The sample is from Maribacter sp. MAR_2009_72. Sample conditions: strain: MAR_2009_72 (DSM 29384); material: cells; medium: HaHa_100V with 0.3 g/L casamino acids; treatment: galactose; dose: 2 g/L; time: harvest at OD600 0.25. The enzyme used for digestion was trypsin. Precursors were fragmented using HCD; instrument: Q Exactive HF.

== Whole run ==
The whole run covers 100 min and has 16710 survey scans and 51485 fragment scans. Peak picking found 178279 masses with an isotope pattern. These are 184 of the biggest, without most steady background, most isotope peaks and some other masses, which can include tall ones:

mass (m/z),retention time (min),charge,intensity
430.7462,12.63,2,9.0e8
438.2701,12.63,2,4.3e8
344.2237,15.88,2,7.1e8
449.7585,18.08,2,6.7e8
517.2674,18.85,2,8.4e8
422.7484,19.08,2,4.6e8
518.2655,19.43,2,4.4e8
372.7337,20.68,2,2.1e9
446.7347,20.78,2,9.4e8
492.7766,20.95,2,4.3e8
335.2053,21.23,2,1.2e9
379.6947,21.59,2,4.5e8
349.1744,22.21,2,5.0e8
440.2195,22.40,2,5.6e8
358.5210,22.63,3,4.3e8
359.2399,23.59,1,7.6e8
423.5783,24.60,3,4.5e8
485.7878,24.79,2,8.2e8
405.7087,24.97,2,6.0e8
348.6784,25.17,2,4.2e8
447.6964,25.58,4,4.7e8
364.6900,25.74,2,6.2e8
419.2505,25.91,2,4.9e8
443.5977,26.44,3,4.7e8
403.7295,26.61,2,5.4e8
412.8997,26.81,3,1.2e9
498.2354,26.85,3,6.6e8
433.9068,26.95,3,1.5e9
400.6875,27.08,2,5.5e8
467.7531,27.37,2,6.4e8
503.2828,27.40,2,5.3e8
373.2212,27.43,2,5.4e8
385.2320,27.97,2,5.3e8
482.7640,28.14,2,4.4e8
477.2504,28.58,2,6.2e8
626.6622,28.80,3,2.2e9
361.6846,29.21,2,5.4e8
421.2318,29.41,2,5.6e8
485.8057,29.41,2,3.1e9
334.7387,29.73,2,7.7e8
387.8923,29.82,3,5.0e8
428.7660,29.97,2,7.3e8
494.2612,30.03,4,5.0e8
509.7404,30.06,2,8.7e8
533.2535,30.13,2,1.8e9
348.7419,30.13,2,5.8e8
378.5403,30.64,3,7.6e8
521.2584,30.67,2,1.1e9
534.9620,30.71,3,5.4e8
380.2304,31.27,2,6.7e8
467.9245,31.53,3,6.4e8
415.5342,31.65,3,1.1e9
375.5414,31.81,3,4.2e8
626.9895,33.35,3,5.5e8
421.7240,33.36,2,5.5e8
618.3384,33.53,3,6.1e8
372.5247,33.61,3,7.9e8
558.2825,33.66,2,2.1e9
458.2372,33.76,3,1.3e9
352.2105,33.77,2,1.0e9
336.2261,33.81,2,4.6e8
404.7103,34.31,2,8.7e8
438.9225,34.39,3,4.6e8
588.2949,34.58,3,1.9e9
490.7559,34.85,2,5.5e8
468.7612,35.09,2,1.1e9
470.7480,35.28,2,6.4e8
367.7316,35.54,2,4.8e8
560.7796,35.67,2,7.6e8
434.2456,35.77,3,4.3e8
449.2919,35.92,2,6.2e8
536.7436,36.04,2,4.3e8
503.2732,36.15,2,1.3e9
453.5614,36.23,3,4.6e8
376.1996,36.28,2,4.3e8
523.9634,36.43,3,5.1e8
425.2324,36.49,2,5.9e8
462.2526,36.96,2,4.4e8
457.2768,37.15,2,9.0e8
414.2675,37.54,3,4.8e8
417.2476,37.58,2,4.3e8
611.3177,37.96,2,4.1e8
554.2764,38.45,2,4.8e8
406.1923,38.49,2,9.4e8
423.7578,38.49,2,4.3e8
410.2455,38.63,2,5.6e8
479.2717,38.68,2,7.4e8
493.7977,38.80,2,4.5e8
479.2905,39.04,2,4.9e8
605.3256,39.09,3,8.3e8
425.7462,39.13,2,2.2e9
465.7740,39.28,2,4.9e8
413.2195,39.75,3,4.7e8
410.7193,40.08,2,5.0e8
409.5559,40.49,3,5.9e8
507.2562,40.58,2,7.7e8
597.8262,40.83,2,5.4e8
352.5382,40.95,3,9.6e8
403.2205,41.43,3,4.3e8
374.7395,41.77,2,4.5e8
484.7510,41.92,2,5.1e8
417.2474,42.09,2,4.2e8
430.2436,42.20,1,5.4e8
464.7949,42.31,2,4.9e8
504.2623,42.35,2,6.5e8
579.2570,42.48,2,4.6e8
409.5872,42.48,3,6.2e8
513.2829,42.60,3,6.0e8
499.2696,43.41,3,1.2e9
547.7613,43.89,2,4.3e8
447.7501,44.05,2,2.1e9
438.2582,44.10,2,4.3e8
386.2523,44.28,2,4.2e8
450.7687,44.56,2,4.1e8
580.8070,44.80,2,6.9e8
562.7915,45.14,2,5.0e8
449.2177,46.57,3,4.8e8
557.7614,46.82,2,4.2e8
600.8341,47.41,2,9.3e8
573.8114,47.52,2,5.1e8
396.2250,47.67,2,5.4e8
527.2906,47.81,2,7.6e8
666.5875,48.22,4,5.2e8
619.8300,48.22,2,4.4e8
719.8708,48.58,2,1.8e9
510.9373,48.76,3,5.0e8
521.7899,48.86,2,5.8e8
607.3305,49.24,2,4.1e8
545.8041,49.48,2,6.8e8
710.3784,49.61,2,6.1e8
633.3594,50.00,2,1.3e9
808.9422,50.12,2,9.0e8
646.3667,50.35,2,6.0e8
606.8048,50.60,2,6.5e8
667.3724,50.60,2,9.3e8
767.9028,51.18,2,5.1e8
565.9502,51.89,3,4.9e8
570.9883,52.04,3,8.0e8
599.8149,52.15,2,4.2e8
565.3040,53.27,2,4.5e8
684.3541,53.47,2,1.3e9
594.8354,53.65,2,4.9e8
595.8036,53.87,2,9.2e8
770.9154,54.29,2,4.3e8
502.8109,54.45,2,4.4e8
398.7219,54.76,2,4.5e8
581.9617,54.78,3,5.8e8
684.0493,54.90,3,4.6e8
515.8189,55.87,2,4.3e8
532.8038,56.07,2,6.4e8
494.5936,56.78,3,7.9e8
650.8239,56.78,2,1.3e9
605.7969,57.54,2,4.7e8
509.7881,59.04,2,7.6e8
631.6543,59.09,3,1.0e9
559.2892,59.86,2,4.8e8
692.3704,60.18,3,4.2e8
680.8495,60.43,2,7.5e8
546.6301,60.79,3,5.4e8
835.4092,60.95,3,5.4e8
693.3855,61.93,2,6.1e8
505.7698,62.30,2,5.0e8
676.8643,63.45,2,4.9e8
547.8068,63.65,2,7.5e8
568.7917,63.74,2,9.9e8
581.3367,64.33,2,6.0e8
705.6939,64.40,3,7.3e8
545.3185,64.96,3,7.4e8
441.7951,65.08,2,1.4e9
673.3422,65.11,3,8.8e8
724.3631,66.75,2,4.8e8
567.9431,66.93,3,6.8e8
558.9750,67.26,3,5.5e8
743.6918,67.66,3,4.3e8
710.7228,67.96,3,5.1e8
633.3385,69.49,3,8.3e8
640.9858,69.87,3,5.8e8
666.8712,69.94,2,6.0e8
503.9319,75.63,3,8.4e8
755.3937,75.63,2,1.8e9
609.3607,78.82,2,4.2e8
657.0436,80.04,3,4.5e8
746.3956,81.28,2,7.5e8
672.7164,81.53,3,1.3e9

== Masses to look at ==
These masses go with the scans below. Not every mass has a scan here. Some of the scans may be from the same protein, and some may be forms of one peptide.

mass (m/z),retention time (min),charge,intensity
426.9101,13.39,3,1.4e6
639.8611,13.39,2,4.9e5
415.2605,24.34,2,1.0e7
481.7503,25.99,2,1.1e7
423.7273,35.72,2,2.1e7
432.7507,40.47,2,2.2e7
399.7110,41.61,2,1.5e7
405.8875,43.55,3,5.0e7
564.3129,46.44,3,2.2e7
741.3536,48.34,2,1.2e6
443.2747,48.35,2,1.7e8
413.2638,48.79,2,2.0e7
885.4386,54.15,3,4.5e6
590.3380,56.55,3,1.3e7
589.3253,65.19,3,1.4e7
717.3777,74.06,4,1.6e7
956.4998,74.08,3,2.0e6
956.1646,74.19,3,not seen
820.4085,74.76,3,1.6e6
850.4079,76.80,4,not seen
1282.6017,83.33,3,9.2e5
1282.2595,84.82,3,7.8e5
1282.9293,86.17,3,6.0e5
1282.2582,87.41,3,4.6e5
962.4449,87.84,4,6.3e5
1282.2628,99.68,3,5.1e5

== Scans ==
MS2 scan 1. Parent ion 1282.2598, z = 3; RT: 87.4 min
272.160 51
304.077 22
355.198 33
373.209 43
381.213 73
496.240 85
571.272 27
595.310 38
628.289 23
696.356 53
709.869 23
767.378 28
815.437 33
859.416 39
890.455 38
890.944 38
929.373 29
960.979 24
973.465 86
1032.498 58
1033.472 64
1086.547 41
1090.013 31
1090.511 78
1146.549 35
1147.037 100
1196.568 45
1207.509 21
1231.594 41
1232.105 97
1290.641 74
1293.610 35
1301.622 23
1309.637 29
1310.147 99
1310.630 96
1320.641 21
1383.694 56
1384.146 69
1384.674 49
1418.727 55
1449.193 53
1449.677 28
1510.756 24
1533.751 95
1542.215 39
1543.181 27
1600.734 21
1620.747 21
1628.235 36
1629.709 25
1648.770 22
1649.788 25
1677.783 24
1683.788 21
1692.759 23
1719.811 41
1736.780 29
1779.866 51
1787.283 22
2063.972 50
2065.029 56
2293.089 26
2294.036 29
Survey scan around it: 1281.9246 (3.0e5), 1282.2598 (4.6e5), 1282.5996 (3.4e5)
Top hit: TGITSEGDGEM(ox)FGVAVNNGSSIADDKGFVNYTVDFSK
Chance of being right: 90%
Competing matches: none
Assignments:
b3: 272.160
b4-H2O: 355.198
b4: 373.209
y3: 381.213
y4: 496.240
b6-H2O: 571.272
y5: 595.310
b7-H2O: 628.289
y6: 696.356
y7: 859.416
b10-H2O: 929.373
y8: 973.465
y27++: 1449.677
y33++: 1736.780
y34++: 1787.283

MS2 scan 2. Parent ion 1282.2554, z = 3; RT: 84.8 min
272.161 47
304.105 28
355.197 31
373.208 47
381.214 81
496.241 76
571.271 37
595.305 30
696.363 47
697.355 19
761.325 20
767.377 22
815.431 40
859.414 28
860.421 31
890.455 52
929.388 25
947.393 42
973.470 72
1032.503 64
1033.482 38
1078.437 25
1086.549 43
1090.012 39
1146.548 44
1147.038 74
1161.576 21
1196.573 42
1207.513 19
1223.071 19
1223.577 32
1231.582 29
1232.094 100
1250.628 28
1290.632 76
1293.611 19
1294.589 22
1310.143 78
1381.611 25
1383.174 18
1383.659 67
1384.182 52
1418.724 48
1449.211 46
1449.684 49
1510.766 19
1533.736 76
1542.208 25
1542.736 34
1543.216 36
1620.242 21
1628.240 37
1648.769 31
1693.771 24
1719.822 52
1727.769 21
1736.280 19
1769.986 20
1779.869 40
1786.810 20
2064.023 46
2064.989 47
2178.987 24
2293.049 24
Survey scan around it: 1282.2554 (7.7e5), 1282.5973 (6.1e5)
The same precursor as scan 1, but 3 min earlier. Shared peaks include that scan's b4, y3, y4, y5, y6, y7, y8 and y27++.
Top hit: TGITSEGDGEM(ox)FGVAVNNGSSIADDKGFVNYTVDFSK
Chance of being right: 90%
Competing matches: none
Assignments:
b3: 272.161
b4-H2O: 355.197
b4: 373.208
y3: 381.214
y4: 496.241
b6-H2O: 571.271
y5: 595.305
y6: 696.363
b8: 761.325
y7: 859.414
b10-H2O: 929.388
b10: 947.393
y8: 973.470
y25-H2O++: 1293.611
y27++: 1449.684
y29-H2O++: 1533.736
y29++: 1542.736
y31-NH3++: 1620.242
y33-H2O++: 1727.769

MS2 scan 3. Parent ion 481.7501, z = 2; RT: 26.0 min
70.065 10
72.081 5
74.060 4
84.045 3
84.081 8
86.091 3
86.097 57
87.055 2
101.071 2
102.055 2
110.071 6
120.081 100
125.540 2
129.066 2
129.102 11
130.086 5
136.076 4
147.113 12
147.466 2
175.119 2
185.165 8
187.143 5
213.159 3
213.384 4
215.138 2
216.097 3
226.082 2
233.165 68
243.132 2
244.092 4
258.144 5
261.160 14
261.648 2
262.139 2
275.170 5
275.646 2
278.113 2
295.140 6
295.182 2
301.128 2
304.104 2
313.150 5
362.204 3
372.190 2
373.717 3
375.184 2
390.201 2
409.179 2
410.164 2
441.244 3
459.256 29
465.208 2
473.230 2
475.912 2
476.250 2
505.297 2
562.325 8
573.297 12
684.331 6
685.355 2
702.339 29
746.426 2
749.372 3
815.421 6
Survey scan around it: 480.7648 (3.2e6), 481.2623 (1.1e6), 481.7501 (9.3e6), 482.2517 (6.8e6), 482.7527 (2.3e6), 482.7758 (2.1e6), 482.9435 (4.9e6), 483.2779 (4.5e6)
Top hit: FLENPSQK
Chance of being right: 99%
Competing matches: none
Assignments:
imm(P): 70.065
imm(E-H2O): 84.045
imm(K-NH3): 84.081
imm(L/I): 86.097
imm(N): 87.055
imm(Q): 101.071
imm(E): 102.055
imm(F): 120.081
y1-H2O: 129.102
y1-NH3: 130.086
y1: 147.113
int(LE-CO): 215.138
int(SQ): 216.097
int(EN-H2O): 226.082
a2: 233.165
int(LE): 243.132
int(EN): 244.092
y2-NH3: 258.144
b2: 261.160
y2: 275.170
int(PSQ-H2O): 295.140
int(PSQ): 313.150
y3: 362.204
b3-H2O: 372.190
b3: 390.201
y4-H2O: 441.244
y4: 459.256
precursor-NH3++: 473.230
y5: 573.297
y6-H2O: 684.331
y6: 702.339
y7: 815.421

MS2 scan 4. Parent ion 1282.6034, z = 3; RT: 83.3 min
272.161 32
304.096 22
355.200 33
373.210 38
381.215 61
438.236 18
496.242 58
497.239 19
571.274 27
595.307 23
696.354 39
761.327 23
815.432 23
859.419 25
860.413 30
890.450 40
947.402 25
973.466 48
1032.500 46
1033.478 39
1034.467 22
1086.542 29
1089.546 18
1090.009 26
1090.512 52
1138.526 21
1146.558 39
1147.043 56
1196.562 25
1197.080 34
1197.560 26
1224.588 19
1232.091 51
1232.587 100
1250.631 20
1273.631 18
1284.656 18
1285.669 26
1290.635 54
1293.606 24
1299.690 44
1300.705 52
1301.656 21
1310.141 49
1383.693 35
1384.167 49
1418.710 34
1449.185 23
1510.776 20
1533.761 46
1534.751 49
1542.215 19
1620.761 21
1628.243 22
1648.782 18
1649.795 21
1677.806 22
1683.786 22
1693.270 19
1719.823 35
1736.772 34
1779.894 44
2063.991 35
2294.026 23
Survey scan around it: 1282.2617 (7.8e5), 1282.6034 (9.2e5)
Top hit: TGITSEGDGEM(ox)FGVAVNNGSSIADDKGFVNYTVDFSK isolated at M+1
Chance of being right: 90%
Competing matches: none
Assignments:
b3: 272.161
b4-H2O: 355.200
b4: 373.210
y3: 381.215
y4: 496.242
b6-H2O: 571.274
y5: 595.307
y6: 696.354
b8: 761.327
y7: 859.419
b10: 947.402
y8: 973.466
y23++: 1224.588
y25-H2O++: 1293.606
y32++: 1693.270
y33++: 1736.772

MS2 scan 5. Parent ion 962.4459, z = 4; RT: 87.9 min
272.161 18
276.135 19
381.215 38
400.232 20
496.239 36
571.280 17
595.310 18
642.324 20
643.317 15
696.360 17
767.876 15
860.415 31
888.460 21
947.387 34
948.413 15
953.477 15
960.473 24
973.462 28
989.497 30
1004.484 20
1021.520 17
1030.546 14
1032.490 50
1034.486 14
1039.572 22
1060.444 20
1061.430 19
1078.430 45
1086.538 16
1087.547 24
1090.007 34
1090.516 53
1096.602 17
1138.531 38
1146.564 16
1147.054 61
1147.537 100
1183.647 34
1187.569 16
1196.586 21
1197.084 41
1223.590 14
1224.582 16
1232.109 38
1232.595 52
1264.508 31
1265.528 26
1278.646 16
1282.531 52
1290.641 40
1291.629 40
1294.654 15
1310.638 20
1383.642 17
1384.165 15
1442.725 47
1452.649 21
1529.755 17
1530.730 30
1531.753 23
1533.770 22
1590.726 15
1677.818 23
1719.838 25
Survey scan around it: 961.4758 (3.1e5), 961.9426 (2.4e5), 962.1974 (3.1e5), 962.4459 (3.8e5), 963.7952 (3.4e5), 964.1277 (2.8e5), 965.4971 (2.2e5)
Top hit: TGITSEGDGEM(ox)FGVAVNNGSSIADDKGFVNYTVDFSK isolated at M+2
Chance of being right: 85%
Competing matches: none
Assignments:
b3: 272.161
y3: 381.215
y4: 496.239
b6-H2O: 571.280
y5: 595.310
y6: 696.360
b10: 947.387
y17++: 953.477
y8: 973.462
y23++: 1224.582

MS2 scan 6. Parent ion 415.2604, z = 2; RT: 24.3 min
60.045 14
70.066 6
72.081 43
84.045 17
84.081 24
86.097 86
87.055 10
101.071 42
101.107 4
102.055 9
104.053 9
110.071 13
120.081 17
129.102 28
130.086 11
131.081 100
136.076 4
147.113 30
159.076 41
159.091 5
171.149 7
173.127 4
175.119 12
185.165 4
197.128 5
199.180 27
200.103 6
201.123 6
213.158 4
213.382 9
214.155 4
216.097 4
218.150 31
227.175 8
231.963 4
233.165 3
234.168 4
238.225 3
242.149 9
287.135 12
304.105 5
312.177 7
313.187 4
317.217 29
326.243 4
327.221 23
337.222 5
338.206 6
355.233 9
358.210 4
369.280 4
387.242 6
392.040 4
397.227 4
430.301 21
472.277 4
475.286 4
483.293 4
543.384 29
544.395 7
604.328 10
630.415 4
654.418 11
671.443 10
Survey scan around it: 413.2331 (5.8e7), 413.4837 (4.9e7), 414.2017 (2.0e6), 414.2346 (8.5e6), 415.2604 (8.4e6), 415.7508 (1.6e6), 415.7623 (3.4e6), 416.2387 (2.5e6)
Top hit: SAQLIVAK
Chance of being right: 99%
Competing matches: none
Assignments:
a1: 60.045
imm(V): 72.081
imm(Q-NH3): 84.045
imm(K-NH3): 84.081
imm(L/I): 86.097
imm(Q): 101.071
imm(K): 101.107
y1-H2O: 129.102
y1-NH3: 130.086
a2: 131.081
y1: 147.113
b2: 159.076
int(IV-CO): 185.165
int(LI-CO): 199.180
int(AQ): 200.103
y2-NH3: 201.123
int(IV): 213.158
int(QL-CO): 214.155
y2: 218.150
int(LI): 227.175
int(QL): 242.149
b3: 287.135
int(AQL): 313.187
y3: 317.217
int(LIV): 326.243
int(QLI): 355.233
y4: 430.301
y5: 543.384
y6-NH3: 654.418
y6: 671.443

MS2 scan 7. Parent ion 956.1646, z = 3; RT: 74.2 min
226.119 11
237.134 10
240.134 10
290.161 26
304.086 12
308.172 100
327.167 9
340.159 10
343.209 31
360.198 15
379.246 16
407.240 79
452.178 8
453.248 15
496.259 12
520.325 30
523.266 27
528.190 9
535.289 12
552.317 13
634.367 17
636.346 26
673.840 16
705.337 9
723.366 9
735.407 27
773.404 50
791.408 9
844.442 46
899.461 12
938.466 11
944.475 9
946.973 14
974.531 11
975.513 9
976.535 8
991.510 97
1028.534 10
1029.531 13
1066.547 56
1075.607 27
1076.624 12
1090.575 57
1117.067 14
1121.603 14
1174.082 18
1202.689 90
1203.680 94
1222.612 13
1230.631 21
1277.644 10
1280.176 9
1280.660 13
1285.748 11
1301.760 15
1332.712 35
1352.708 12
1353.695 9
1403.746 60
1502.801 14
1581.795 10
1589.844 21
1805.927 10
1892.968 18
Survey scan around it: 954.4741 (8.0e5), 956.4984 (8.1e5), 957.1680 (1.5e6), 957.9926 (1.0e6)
Top hit: GIHVINTPAASSESVAELVFAHLYGGAR
Chance of being right: 99%
Competing matches: none
Assignments:
int(HV): 237.134
int(PAA): 240.134
b3-H2O: 290.161
b3: 308.172
int(PAAS): 327.167
y4: 360.198
a4: 379.246
b4: 407.240
y9++: 496.259
b5: 520.325
y5: 523.266
b6: 634.367
y6: 636.346
b14-H2O++: 673.840
b15-H2O++: 723.366
b7: 735.407
y7: 773.404
y8: 844.442
y26+++: 899.461
y18-NH3++: 938.466
y18++: 946.973
b10: 974.531
y9: 991.510
y21++: 1066.547
y10: 1090.575
y22++: 1117.067
y23++: 1174.082
y11: 1203.680
y24++: 1230.631
b13: 1277.644
y25++: 1280.176
y12: 1332.712
y13: 1403.746
y14: 1502.801
y15: 1589.844
y17: 1805.927
y18: 1892.968

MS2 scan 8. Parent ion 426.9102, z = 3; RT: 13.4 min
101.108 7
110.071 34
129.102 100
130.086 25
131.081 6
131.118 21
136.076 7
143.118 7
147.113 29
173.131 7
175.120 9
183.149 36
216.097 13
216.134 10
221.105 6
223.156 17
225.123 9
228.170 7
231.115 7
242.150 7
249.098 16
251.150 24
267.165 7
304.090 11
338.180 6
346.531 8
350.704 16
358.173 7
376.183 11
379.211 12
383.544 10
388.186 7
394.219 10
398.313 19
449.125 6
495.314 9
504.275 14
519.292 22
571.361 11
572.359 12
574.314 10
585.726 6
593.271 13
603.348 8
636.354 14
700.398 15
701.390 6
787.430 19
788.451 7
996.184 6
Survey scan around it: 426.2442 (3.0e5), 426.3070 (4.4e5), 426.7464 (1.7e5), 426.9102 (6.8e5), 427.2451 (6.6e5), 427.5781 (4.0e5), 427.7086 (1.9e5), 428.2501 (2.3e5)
Top hit: LQHLSPVKNDK
Chance of being right: 99%
Competing matches: none
Assignments:
imm(K): 101.108
imm(H): 110.071
y1-H2O: 129.102
y1-NH3: 130.086
y1: 147.113
b2-NH3: 225.123
b2: 242.150
int(HLS): 338.180
y9+++: 346.531
y6++: 350.704
y3-H2O: 358.173
y3: 376.183
b3: 379.211
y7++: 394.219
y4: 504.275
y9++: 519.292
y10-H2O++: 574.314
y5: 603.348
y6: 700.398
y7: 787.430

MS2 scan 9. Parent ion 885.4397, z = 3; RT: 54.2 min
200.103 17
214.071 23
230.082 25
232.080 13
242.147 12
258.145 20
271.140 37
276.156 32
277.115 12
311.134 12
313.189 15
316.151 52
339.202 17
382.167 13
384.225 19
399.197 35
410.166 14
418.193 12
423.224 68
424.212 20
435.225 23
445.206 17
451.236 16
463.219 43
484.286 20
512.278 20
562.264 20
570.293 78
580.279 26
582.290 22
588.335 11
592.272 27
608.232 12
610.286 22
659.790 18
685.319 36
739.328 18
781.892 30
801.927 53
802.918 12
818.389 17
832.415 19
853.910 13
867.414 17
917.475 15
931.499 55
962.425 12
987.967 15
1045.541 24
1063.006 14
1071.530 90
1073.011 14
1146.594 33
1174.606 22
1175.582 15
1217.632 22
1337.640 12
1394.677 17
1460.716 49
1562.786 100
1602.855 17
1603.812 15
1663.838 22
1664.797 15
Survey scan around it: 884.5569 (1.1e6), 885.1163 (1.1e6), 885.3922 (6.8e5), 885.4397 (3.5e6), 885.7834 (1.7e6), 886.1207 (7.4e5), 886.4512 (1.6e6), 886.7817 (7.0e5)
Top hit: AAQAGIPAFYTPAGYGTEVAEGKEVR isolated at M+1
Chance of being right: 90%
Competing matches: none
Assignments:
int(AGI): 242.147
b3: 271.140
int(AGIP): 339.202
b5-NH3: 382.167
b5: 399.197
a6: 484.286
b6: 512.278
int(PAFYT): 580.279
y5: 588.335
y15++: 781.892
y16++: 832.415
y20-NH3++: 1063.006
y20++: 1071.530
y11: 1174.606
y13: 1394.677
y15: 1562.786
y16: 1663.838

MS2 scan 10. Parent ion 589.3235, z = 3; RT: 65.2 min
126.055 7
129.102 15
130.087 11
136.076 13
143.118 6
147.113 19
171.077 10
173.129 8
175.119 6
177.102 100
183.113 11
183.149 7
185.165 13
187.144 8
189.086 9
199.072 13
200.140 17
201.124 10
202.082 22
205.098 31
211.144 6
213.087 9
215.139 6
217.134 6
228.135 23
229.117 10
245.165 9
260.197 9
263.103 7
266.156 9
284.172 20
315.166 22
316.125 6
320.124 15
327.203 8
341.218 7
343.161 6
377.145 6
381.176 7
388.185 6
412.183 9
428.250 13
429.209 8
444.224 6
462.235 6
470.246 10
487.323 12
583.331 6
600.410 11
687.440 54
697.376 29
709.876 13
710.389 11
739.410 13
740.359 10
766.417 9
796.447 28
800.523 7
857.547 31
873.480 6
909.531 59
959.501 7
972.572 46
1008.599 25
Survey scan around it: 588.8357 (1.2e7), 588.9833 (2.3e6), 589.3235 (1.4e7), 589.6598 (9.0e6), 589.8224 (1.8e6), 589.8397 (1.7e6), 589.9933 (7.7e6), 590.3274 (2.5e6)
Top hit: ESLNSNLVLVNLWHK
Chance of being right: 99%
Competing matches: none
Assignments:
y1-H2O: 129.102
y1-NH3: 130.087
y1: 147.113
a2: 189.086
b2-H2O: 199.072
y2: 284.172
int(SLN): 315.166
int(NSN): 316.125
int(NLV): 327.203
int(LNSN): 429.209
y3: 470.246
y4: 583.331
y5: 697.376
y12-NH3++: 710.389
b7-H2O: 740.359
y6: 796.447
y7: 909.531
y8: 1008.599
Another precursor seems to contribute: GFDGLSINLIK [z=2] - b2 205.098, y2 260.197, b3 320.124, b4 377.145, y4 487.323, y5 600.410, y6 687.440, y7 800.523, y8 857.547, y9 972.572

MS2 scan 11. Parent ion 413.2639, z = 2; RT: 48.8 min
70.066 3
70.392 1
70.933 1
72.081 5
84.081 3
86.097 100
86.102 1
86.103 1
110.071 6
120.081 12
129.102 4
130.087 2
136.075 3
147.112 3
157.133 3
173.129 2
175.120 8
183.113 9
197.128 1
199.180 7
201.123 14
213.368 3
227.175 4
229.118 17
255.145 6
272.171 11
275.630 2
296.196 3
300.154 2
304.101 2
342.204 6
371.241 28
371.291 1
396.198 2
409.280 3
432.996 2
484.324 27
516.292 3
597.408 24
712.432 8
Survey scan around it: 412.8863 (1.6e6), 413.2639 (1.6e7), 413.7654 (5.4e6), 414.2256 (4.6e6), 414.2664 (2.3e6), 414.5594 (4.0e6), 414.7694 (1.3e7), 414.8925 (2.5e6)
Top hit: LDLIVPR
Chance of being right: 99%
Competing matches: none
Assignments:
imm(P): 70.066
imm(V): 72.081
imm(L/I): 86.097
y1: 175.120
int(VP): 197.128
int(LI-CO): 199.180
a2: 201.123
int(LI): 227.175
b2: 229.118
y2-NH3: 255.145
y2: 272.171
b3: 342.204
y3: 371.241
y4: 484.324
y5: 597.408
y6: 712.432

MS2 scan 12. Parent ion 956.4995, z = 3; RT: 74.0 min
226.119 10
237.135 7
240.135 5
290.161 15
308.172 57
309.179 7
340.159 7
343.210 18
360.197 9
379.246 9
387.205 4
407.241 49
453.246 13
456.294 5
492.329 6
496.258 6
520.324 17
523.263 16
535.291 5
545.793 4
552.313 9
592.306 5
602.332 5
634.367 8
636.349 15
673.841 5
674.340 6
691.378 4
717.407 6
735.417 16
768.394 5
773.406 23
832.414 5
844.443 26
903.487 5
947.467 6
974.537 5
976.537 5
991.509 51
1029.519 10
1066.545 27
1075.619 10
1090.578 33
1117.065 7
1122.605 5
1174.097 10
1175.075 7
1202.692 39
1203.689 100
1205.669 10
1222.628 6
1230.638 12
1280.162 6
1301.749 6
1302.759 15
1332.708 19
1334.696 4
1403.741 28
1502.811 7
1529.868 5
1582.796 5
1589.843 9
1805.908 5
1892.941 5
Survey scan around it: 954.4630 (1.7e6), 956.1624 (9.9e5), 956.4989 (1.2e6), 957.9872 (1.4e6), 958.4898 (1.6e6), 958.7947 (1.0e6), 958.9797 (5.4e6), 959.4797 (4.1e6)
Top hit: GIHVINTPAASSESVAELVFAHLYGGAR isolated at M+1
Chance of being right: 99%
Competing matches: none
Assignments:
int(HV): 237.135
int(PAA): 240.135
b3-H2O: 290.161
b3: 308.172
b6-NH3++: 309.179
y4: 360.197
a4: 379.246
y7++: 387.205
b4: 407.241
a5: 492.329
y9++: 496.258
b5: 520.324
y5: 523.263
y10++: 545.793
y11++: 602.332
b6: 634.367
y6: 636.349
b14-H2O++: 673.841
b14-NH3++: 674.340
b7-H2O: 717.407
b7: 735.417
y7: 773.406
b17++: 832.414
y8: 844.443
b10: 974.537
y9: 991.509
y21++: 1066.545
y10: 1090.578
y22++: 1117.065
y23++: 1174.097
y24++: 1230.638
y25++: 1280.162
y12: 1332.708
y13: 1403.741
y14: 1502.811
y15: 1589.843
y17: 1805.908
y18: 1892.941

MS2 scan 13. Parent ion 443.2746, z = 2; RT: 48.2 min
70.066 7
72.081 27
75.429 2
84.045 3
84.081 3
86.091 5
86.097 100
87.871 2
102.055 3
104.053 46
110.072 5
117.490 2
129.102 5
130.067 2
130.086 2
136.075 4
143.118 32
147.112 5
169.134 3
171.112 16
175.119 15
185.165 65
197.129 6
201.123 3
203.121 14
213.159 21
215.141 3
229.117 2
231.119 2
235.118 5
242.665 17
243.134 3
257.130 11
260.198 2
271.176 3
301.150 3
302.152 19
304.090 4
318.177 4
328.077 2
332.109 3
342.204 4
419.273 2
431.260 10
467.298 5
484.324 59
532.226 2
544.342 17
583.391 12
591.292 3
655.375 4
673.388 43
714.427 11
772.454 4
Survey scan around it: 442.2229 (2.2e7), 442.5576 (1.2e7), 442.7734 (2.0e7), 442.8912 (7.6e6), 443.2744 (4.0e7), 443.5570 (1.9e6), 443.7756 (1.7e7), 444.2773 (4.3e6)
Top hit: LDIIINGK
Chance of being right: 90%
Competing matches: none
Assignments:
imm(K-NH3): 84.081
imm(L/I): 86.097
y1-H2O: 129.102
y1-NH3: 130.086
y1: 147.112
a2: 201.123
b2: 229.117
y3-NH3: 301.150
y3: 318.177
b3: 342.204
y4: 431.260
y5: 544.342
y7: 772.454

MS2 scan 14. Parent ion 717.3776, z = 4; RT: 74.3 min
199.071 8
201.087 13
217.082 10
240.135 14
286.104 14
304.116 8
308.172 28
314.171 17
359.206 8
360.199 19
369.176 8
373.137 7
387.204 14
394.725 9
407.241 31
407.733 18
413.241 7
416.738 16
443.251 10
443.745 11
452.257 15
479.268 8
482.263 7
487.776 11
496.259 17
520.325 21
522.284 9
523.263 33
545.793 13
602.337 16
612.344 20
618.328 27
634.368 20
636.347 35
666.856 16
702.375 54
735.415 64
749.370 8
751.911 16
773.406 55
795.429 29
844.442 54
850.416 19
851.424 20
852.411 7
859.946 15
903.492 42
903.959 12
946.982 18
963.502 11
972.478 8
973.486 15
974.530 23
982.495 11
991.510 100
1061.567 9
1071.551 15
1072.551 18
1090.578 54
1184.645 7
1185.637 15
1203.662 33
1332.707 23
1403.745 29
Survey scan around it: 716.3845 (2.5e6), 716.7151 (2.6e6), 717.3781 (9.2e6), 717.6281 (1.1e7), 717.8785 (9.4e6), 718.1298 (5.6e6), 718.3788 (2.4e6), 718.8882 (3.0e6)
Same neutral mass as scan 7, in a different charge state and at about the same time. Recurring here: that scan's y8, y9, y9++, y10, y11, y12, y13 and y18++.
Top hit: GIHVINTPAASSESVAELVFAHLYGGAR
Chance of being right: 99%
Competing matches: none
Assignments:
int(SE-H2O): 199.071
int(AE): 201.087
int(SE): 217.082
int(PAA): 240.135
int(SSE-H2O): 286.104
int(SSE): 304.116
b3: 308.172
int(AEL): 314.171
b7-H2O++: 359.206
y4: 360.199
y7++: 387.204
b4: 407.241
b8-H2O++: 407.733
int(VAEL): 413.241
b8++: 416.738
b9-H2O++: 443.251
b9-NH3++: 443.745
b9++: 452.257
b10++: 487.776
y9++: 496.259
b5: 520.325
b11-H2O++: 522.284
y5: 523.263
y10++: 545.793
y11++: 602.337
b6: 634.368
y6: 636.347
y12++: 666.856
y13++: 702.375
b7: 735.415
y14++: 751.911
y7: 773.406
y15++: 795.429
y8: 844.442
y16++: 859.946
y18++: 946.982
y19-H2O++: 973.486
y19++: 982.495
y9: 991.510
b11: 1061.567
y10: 1090.578
y11: 1203.662
y12: 1332.707
y13: 1403.745

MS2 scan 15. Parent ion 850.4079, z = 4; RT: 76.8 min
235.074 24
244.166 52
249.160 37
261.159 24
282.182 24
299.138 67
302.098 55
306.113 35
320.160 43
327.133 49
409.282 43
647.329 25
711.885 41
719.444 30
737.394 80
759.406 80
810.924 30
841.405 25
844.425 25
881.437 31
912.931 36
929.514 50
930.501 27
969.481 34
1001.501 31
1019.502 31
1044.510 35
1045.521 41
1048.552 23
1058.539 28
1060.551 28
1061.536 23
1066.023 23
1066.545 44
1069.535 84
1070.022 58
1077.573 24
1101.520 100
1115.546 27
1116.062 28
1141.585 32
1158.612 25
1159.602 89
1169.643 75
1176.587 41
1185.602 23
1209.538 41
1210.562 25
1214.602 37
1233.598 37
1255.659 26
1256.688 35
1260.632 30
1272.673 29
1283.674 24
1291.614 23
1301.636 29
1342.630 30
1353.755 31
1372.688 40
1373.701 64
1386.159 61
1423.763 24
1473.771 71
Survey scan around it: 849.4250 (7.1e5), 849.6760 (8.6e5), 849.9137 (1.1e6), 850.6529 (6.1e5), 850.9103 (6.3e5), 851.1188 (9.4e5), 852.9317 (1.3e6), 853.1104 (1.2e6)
Top hit: NVDDAISSMDNVTVIHLDHLSQMTDETLER
Chance of being right: 90%
Competing matches: none
Assignments:
y5: 647.329
b17++: 912.931
y16++: 969.481
y18++: 1069.535
y10: 1209.538
y21++: 1233.598
y23++: 1342.630
y24++: 1386.159

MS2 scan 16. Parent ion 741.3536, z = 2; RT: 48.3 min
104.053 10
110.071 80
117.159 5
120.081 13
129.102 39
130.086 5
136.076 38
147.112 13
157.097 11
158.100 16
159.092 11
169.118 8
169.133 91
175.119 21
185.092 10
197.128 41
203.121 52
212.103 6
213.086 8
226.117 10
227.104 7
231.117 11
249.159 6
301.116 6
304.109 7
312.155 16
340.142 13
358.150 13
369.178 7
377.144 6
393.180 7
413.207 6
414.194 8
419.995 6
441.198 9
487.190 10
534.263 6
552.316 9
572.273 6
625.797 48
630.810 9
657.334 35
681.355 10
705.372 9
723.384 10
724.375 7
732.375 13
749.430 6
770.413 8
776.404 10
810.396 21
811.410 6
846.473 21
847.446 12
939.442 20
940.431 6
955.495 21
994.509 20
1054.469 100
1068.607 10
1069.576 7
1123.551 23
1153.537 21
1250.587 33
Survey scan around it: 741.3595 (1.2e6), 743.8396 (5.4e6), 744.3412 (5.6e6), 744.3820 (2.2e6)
Top hit: none found

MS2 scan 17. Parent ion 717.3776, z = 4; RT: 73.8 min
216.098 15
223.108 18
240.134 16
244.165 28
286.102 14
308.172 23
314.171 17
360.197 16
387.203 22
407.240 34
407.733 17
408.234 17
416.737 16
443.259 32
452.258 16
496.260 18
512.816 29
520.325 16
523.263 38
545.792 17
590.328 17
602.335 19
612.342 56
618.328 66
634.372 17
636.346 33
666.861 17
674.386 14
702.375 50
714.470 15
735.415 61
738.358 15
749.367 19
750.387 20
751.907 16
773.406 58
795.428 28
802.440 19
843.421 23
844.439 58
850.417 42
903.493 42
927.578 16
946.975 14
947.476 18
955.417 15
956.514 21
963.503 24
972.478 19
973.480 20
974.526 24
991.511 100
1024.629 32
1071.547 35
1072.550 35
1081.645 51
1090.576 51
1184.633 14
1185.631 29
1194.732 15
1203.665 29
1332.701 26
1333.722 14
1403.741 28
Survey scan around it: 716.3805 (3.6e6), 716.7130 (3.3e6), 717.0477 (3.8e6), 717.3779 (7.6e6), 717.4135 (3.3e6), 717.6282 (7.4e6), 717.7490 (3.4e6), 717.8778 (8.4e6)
The same precursor as scan 14. Shared peaks include scan 14's y11++, y12, y12++, y13, y13++, y14++, y15++ and y18++.
Top hit: GIHVINTPAASSESVAELVFAHLYGGAR
Chance of being right: 99%
Competing matches: none
Assignments:
int(NT): 216.098
int(PAA): 240.134
b3: 308.172
int(AEL): 314.171
y4: 360.197
y7++: 387.203
b4: 407.240
b8-H2O++: 407.733
b8-H2O++ M+1: 408.234
b8++: 416.737
b9++: 452.258
y9++: 496.260
b5: 520.325
y5: 523.263
y10++: 545.792
y11++: 602.335
b6: 634.372
y6: 636.346
y12++: 666.861
y13++: 702.375
b7: 735.415
y14++: 751.907
y7: 773.406
y15++: 795.428
y8: 844.439
b9: 903.493
y18++: 946.975
y18++ M+1: 947.476
y19-H2O++: 973.480
y9: 991.511
y10: 1090.576
y11: 1203.665
y12: 1332.701
y13: 1403.741

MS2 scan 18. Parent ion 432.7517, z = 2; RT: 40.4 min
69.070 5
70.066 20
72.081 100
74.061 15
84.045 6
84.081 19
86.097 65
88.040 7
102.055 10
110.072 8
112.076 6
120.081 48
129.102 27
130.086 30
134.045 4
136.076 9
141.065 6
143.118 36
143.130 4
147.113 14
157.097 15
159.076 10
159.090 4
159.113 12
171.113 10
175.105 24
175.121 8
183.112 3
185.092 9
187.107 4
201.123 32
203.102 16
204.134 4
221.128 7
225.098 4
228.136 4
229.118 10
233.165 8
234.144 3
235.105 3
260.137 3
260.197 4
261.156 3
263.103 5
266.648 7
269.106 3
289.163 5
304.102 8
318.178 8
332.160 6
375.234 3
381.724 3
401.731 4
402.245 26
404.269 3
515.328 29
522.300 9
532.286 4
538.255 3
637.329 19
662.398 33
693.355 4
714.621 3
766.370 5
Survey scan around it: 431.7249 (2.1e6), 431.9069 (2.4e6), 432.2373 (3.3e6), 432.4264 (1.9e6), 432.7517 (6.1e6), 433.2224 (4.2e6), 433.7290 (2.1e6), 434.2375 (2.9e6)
Top hit: TTFLLNR
Chance of being right: 99%
Competing matches: none
Assignments:
a1: 74.061
imm(L/I): 86.097
imm(F): 120.081
a2: 175.105
y1: 175.121
b2-H2O: 185.092
b2: 203.102
y2: 289.163
b3-H2O: 332.160
y3: 402.245
y4: 515.328
y5: 662.398
Another precursor seems to contribute: VEDFLSR [z=2] - b2 229.118, y3 375.234, y4 522.300, y5 637.329, y6 766.370

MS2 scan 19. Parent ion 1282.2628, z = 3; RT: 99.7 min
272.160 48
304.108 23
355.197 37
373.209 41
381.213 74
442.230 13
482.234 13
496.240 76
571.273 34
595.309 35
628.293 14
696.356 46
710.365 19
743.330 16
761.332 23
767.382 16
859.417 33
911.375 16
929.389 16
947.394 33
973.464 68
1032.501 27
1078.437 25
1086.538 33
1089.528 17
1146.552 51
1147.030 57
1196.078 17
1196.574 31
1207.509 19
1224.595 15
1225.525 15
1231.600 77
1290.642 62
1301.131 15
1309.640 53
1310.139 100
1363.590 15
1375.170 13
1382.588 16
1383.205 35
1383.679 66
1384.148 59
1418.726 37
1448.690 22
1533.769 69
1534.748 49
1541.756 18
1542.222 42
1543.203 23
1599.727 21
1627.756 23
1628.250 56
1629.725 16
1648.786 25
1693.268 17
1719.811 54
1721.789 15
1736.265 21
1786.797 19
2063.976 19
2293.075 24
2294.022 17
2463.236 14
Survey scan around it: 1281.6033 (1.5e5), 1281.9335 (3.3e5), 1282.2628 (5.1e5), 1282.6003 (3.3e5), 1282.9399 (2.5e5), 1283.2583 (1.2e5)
The same precursor as scan 1, but 12 min later. Shared peaks include that scan's b3, b4, y3, y4, y5, y6, y7 and y8.
Top hit: TGITSEGDGEM(ox)FGVAVNNGSSIADDKGFVNYTVDFSK
Chance of being right: 90%
Competing matches: none
Assignments:
b3: 272.160
b4-H2O: 355.197
b4: 373.209
y3: 381.213
b5-H2O: 442.230
y4: 496.240
b6-H2O: 571.273
y5: 595.309
b7-H2O: 628.293
y6: 696.356
b8: 761.332
y7: 859.417
b10-H2O: 929.389
b10: 947.394
y8: 973.464
y23++: 1224.595
y32++: 1693.268

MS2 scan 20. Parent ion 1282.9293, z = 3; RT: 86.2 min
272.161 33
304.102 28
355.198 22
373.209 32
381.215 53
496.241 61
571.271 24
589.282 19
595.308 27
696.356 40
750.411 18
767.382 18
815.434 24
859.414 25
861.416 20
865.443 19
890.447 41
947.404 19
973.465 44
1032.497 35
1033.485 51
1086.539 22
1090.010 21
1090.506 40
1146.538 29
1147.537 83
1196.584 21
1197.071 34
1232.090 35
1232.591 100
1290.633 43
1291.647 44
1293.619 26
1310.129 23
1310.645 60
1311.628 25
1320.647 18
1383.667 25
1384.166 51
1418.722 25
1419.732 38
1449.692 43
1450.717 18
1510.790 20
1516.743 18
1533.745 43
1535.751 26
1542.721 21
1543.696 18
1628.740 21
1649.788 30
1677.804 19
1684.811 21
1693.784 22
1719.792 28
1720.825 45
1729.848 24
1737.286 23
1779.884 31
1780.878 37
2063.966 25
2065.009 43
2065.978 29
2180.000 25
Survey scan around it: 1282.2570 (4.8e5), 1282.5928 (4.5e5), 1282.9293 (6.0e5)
Top hit: TGITSEGDGEM(ox)FGVAVNNGSSIADDKGFVNYTVDFSK isolated at M+2
Chance of being right: 90%
Competing matches: none
Assignments:
b3: 272.161
b4-H2O: 355.198
b4: 373.209
y3: 381.215
y4: 496.241
b6-H2O: 571.271
b6: 589.282
y5: 595.308
y6: 696.356
y7: 859.414
b10: 947.404
y8: 973.465
y25-H2O++: 1293.619
y27++: 1449.692
y29++: 1542.721
y31++: 1628.740

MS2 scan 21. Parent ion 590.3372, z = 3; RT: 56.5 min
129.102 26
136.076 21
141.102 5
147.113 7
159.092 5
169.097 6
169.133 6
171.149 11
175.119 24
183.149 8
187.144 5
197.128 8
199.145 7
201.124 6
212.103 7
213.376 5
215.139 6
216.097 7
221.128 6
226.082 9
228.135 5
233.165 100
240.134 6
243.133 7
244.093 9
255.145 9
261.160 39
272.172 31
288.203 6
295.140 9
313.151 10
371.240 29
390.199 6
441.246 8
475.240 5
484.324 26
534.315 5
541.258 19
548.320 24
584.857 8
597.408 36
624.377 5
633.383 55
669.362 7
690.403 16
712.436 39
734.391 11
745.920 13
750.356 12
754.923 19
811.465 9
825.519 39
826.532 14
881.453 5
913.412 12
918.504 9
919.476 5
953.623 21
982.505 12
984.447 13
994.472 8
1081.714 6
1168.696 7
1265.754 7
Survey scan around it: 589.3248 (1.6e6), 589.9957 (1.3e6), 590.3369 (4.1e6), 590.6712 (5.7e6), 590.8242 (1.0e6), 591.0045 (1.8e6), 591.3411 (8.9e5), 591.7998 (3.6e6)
Against scan 3, the neutral mass is about 806.50 Da heavier. Shared peaks include that scan's b2 and b3. Moved by the same mass: scan 3's y1 to 953.623 (y8 here), y3 to 1168.696 (y10 here), y4 to 1265.754 (y11 here).
Top hit: FLENPSQKLDLIVPR
Chance of being right: 99%
Competing matches: none
Assignments:
int(VP-CO): 169.133
y1: 175.119
int(VP): 197.128
int(NP): 212.103
int(LE-CO): 215.139
int(SQ): 216.097
int(EN-H2O): 226.082
a2: 233.165
int(LE): 243.133
int(EN): 244.093
y2-NH3: 255.145
b2: 261.160
y2: 272.172
int(PSQ-H2O): 295.140
int(PSQ): 313.151
y3: 371.240
b3: 390.199
int(PSQK): 441.246
y4: 484.324
y10++: 584.857
y5: 597.408
y11-H2O++: 624.377
y11++: 633.383
y12++: 690.403
y6: 712.436
y13-H2O++: 745.920
y13++: 754.923
y14++: 811.465
y7: 825.519
y8: 953.623
y10: 1168.696
y11: 1265.754

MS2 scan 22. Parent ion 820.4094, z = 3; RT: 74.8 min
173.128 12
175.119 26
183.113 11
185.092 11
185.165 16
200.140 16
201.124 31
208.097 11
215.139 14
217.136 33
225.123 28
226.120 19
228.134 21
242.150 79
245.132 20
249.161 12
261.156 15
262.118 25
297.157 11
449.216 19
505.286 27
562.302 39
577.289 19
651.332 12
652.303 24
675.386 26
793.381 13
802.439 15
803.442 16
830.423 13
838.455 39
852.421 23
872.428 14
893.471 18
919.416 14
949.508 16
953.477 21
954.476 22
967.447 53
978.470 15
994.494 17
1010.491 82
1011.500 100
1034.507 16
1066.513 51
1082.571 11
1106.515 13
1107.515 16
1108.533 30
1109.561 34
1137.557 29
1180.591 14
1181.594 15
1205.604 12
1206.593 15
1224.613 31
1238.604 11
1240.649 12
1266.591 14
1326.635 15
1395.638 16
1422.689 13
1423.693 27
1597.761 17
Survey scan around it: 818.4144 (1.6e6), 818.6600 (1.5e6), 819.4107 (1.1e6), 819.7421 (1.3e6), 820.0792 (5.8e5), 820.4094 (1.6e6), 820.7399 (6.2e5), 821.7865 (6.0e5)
Top hit: NFN(deam)KDGEIFNVGETFAGLPFNK
Chance of being right: 25%
Competing matches: NFNKDGEIFNVGETFAGLPFNK isolated at M+1 - 20%
Assignments under the best match:
y2: 261.156
b2: 262.118
y4: 505.286
y10++: 562.302
y6: 675.386
y8: 893.471
b8: 919.416
y11: 1180.591
y11 M+1: 1181.594

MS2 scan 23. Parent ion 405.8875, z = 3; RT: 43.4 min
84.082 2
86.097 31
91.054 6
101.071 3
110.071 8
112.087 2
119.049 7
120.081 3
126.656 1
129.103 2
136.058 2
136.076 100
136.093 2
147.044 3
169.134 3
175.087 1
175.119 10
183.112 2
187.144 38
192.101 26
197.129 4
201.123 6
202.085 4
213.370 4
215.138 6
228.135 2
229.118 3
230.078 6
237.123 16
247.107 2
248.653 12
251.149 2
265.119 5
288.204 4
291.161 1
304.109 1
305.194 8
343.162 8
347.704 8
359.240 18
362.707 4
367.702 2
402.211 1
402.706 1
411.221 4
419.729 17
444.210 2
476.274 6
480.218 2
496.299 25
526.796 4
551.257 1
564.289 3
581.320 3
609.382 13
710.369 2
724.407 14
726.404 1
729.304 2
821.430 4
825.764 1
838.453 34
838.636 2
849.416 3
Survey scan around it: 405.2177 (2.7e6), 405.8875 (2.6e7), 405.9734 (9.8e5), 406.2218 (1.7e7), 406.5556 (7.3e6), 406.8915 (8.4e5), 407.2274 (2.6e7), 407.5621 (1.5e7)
Top hit: YTINDLHALR
Chance of being right: 99%
Competing matches: none
Assignments:
imm(L/I): 86.097
imm(H): 110.071
imm(R-NH3): 112.087
imm(Y): 136.076
y2-NH3++: 136.093
y1: 175.119
int(TI-CO): 187.144
int(TI-H2O): 197.129
int(DL-CO): 201.123
int(TI): 215.138
int(IN): 228.135
int(DL): 229.118
int(ND): 230.078
a2: 237.123
b2-H2O: 247.107
y4++: 248.653
int(LH): 251.149
b2: 265.119
y2: 288.204
y5++: 305.194
int(IND): 343.162
y3: 359.240
y6++: 362.707
y7-NH3++: 411.221
y7++: 419.729
int(TIND): 444.210
y8++: 476.274
int(NDLH): 480.218
y4: 496.299
y9++: 526.796
y5: 609.382
y6: 724.407
y7-NH3: 821.430
y7: 838.453

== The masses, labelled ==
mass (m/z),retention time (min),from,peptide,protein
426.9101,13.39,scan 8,LQHLSPVKNDK,-
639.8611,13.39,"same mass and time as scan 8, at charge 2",LQHLSPVKNDK,-
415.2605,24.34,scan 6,SAQLIVAK,-
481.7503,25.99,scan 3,FLENPSQK,proA
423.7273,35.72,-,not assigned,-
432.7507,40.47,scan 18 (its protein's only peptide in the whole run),TTFLLNR,"RNA polymerase sigma-70 factor, ECF subfamily (A0A1H4NE76) (rests on one peptide)"
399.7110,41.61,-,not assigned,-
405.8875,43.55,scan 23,YTINDLHALR,-
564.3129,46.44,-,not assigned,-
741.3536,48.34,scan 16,not assigned,-
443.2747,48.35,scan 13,LDIIINGK,proA
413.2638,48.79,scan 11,LDLIVPR,proA
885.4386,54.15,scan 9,AAQAGIPAFYTPAGYGTEVAEGKEVR isolated at M+1,-
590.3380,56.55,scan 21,FLENPSQKLDLIVPR,proA
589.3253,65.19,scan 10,ESLNSNLVLVNLWHK,a variant or close relative of proA
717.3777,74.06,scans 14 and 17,GIHVINTPAASSESVAELVFAHLYGGAR,-
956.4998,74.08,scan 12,GIHVINTPAASSESVAELVFAHLYGGAR isolated at M+1,-
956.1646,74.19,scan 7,GIHVINTPAASSESVAELVFAHLYGGAR,-
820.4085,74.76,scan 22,NFN(deam)KDGEIFNVGETFAGLPFNK (only a guess),-
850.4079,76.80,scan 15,NVDDAISSMDNVTVIHLDHLSQMTDETLER,-
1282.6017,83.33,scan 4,TGITSEGDGEM(ox)FGVAVNNGSSIADDKGFVNYTVDFSK isolated at M+1,-
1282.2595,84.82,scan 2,TGITSEGDGEM(ox)FGVAVNNGSSIADDKGFVNYTVDFSK,-
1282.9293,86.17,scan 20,TGITSEGDGEM(ox)FGVAVNNGSSIADDKGFVNYTVDFSK isolated at M+2,-
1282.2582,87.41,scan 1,TGITSEGDGEM(ox)FGVAVNNGSSIADDKGFVNYTVDFSK,-
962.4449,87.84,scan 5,TGITSEGDGEM(ox)FGVAVNNGSSIADDKGFVNYTVDFSK isolated at M+2,-
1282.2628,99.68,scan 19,TGITSEGDGEM(ox)FGVAVNNGSSIADDKGFVNYTVDFSK,-

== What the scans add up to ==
- Scans 3, 10, 11, 13 and 21: 5 peptides of Gamma-glutamyl phosphate reductase (proA, A0A223V6H6, Maribacter cobaltidurans) or of its close relatives.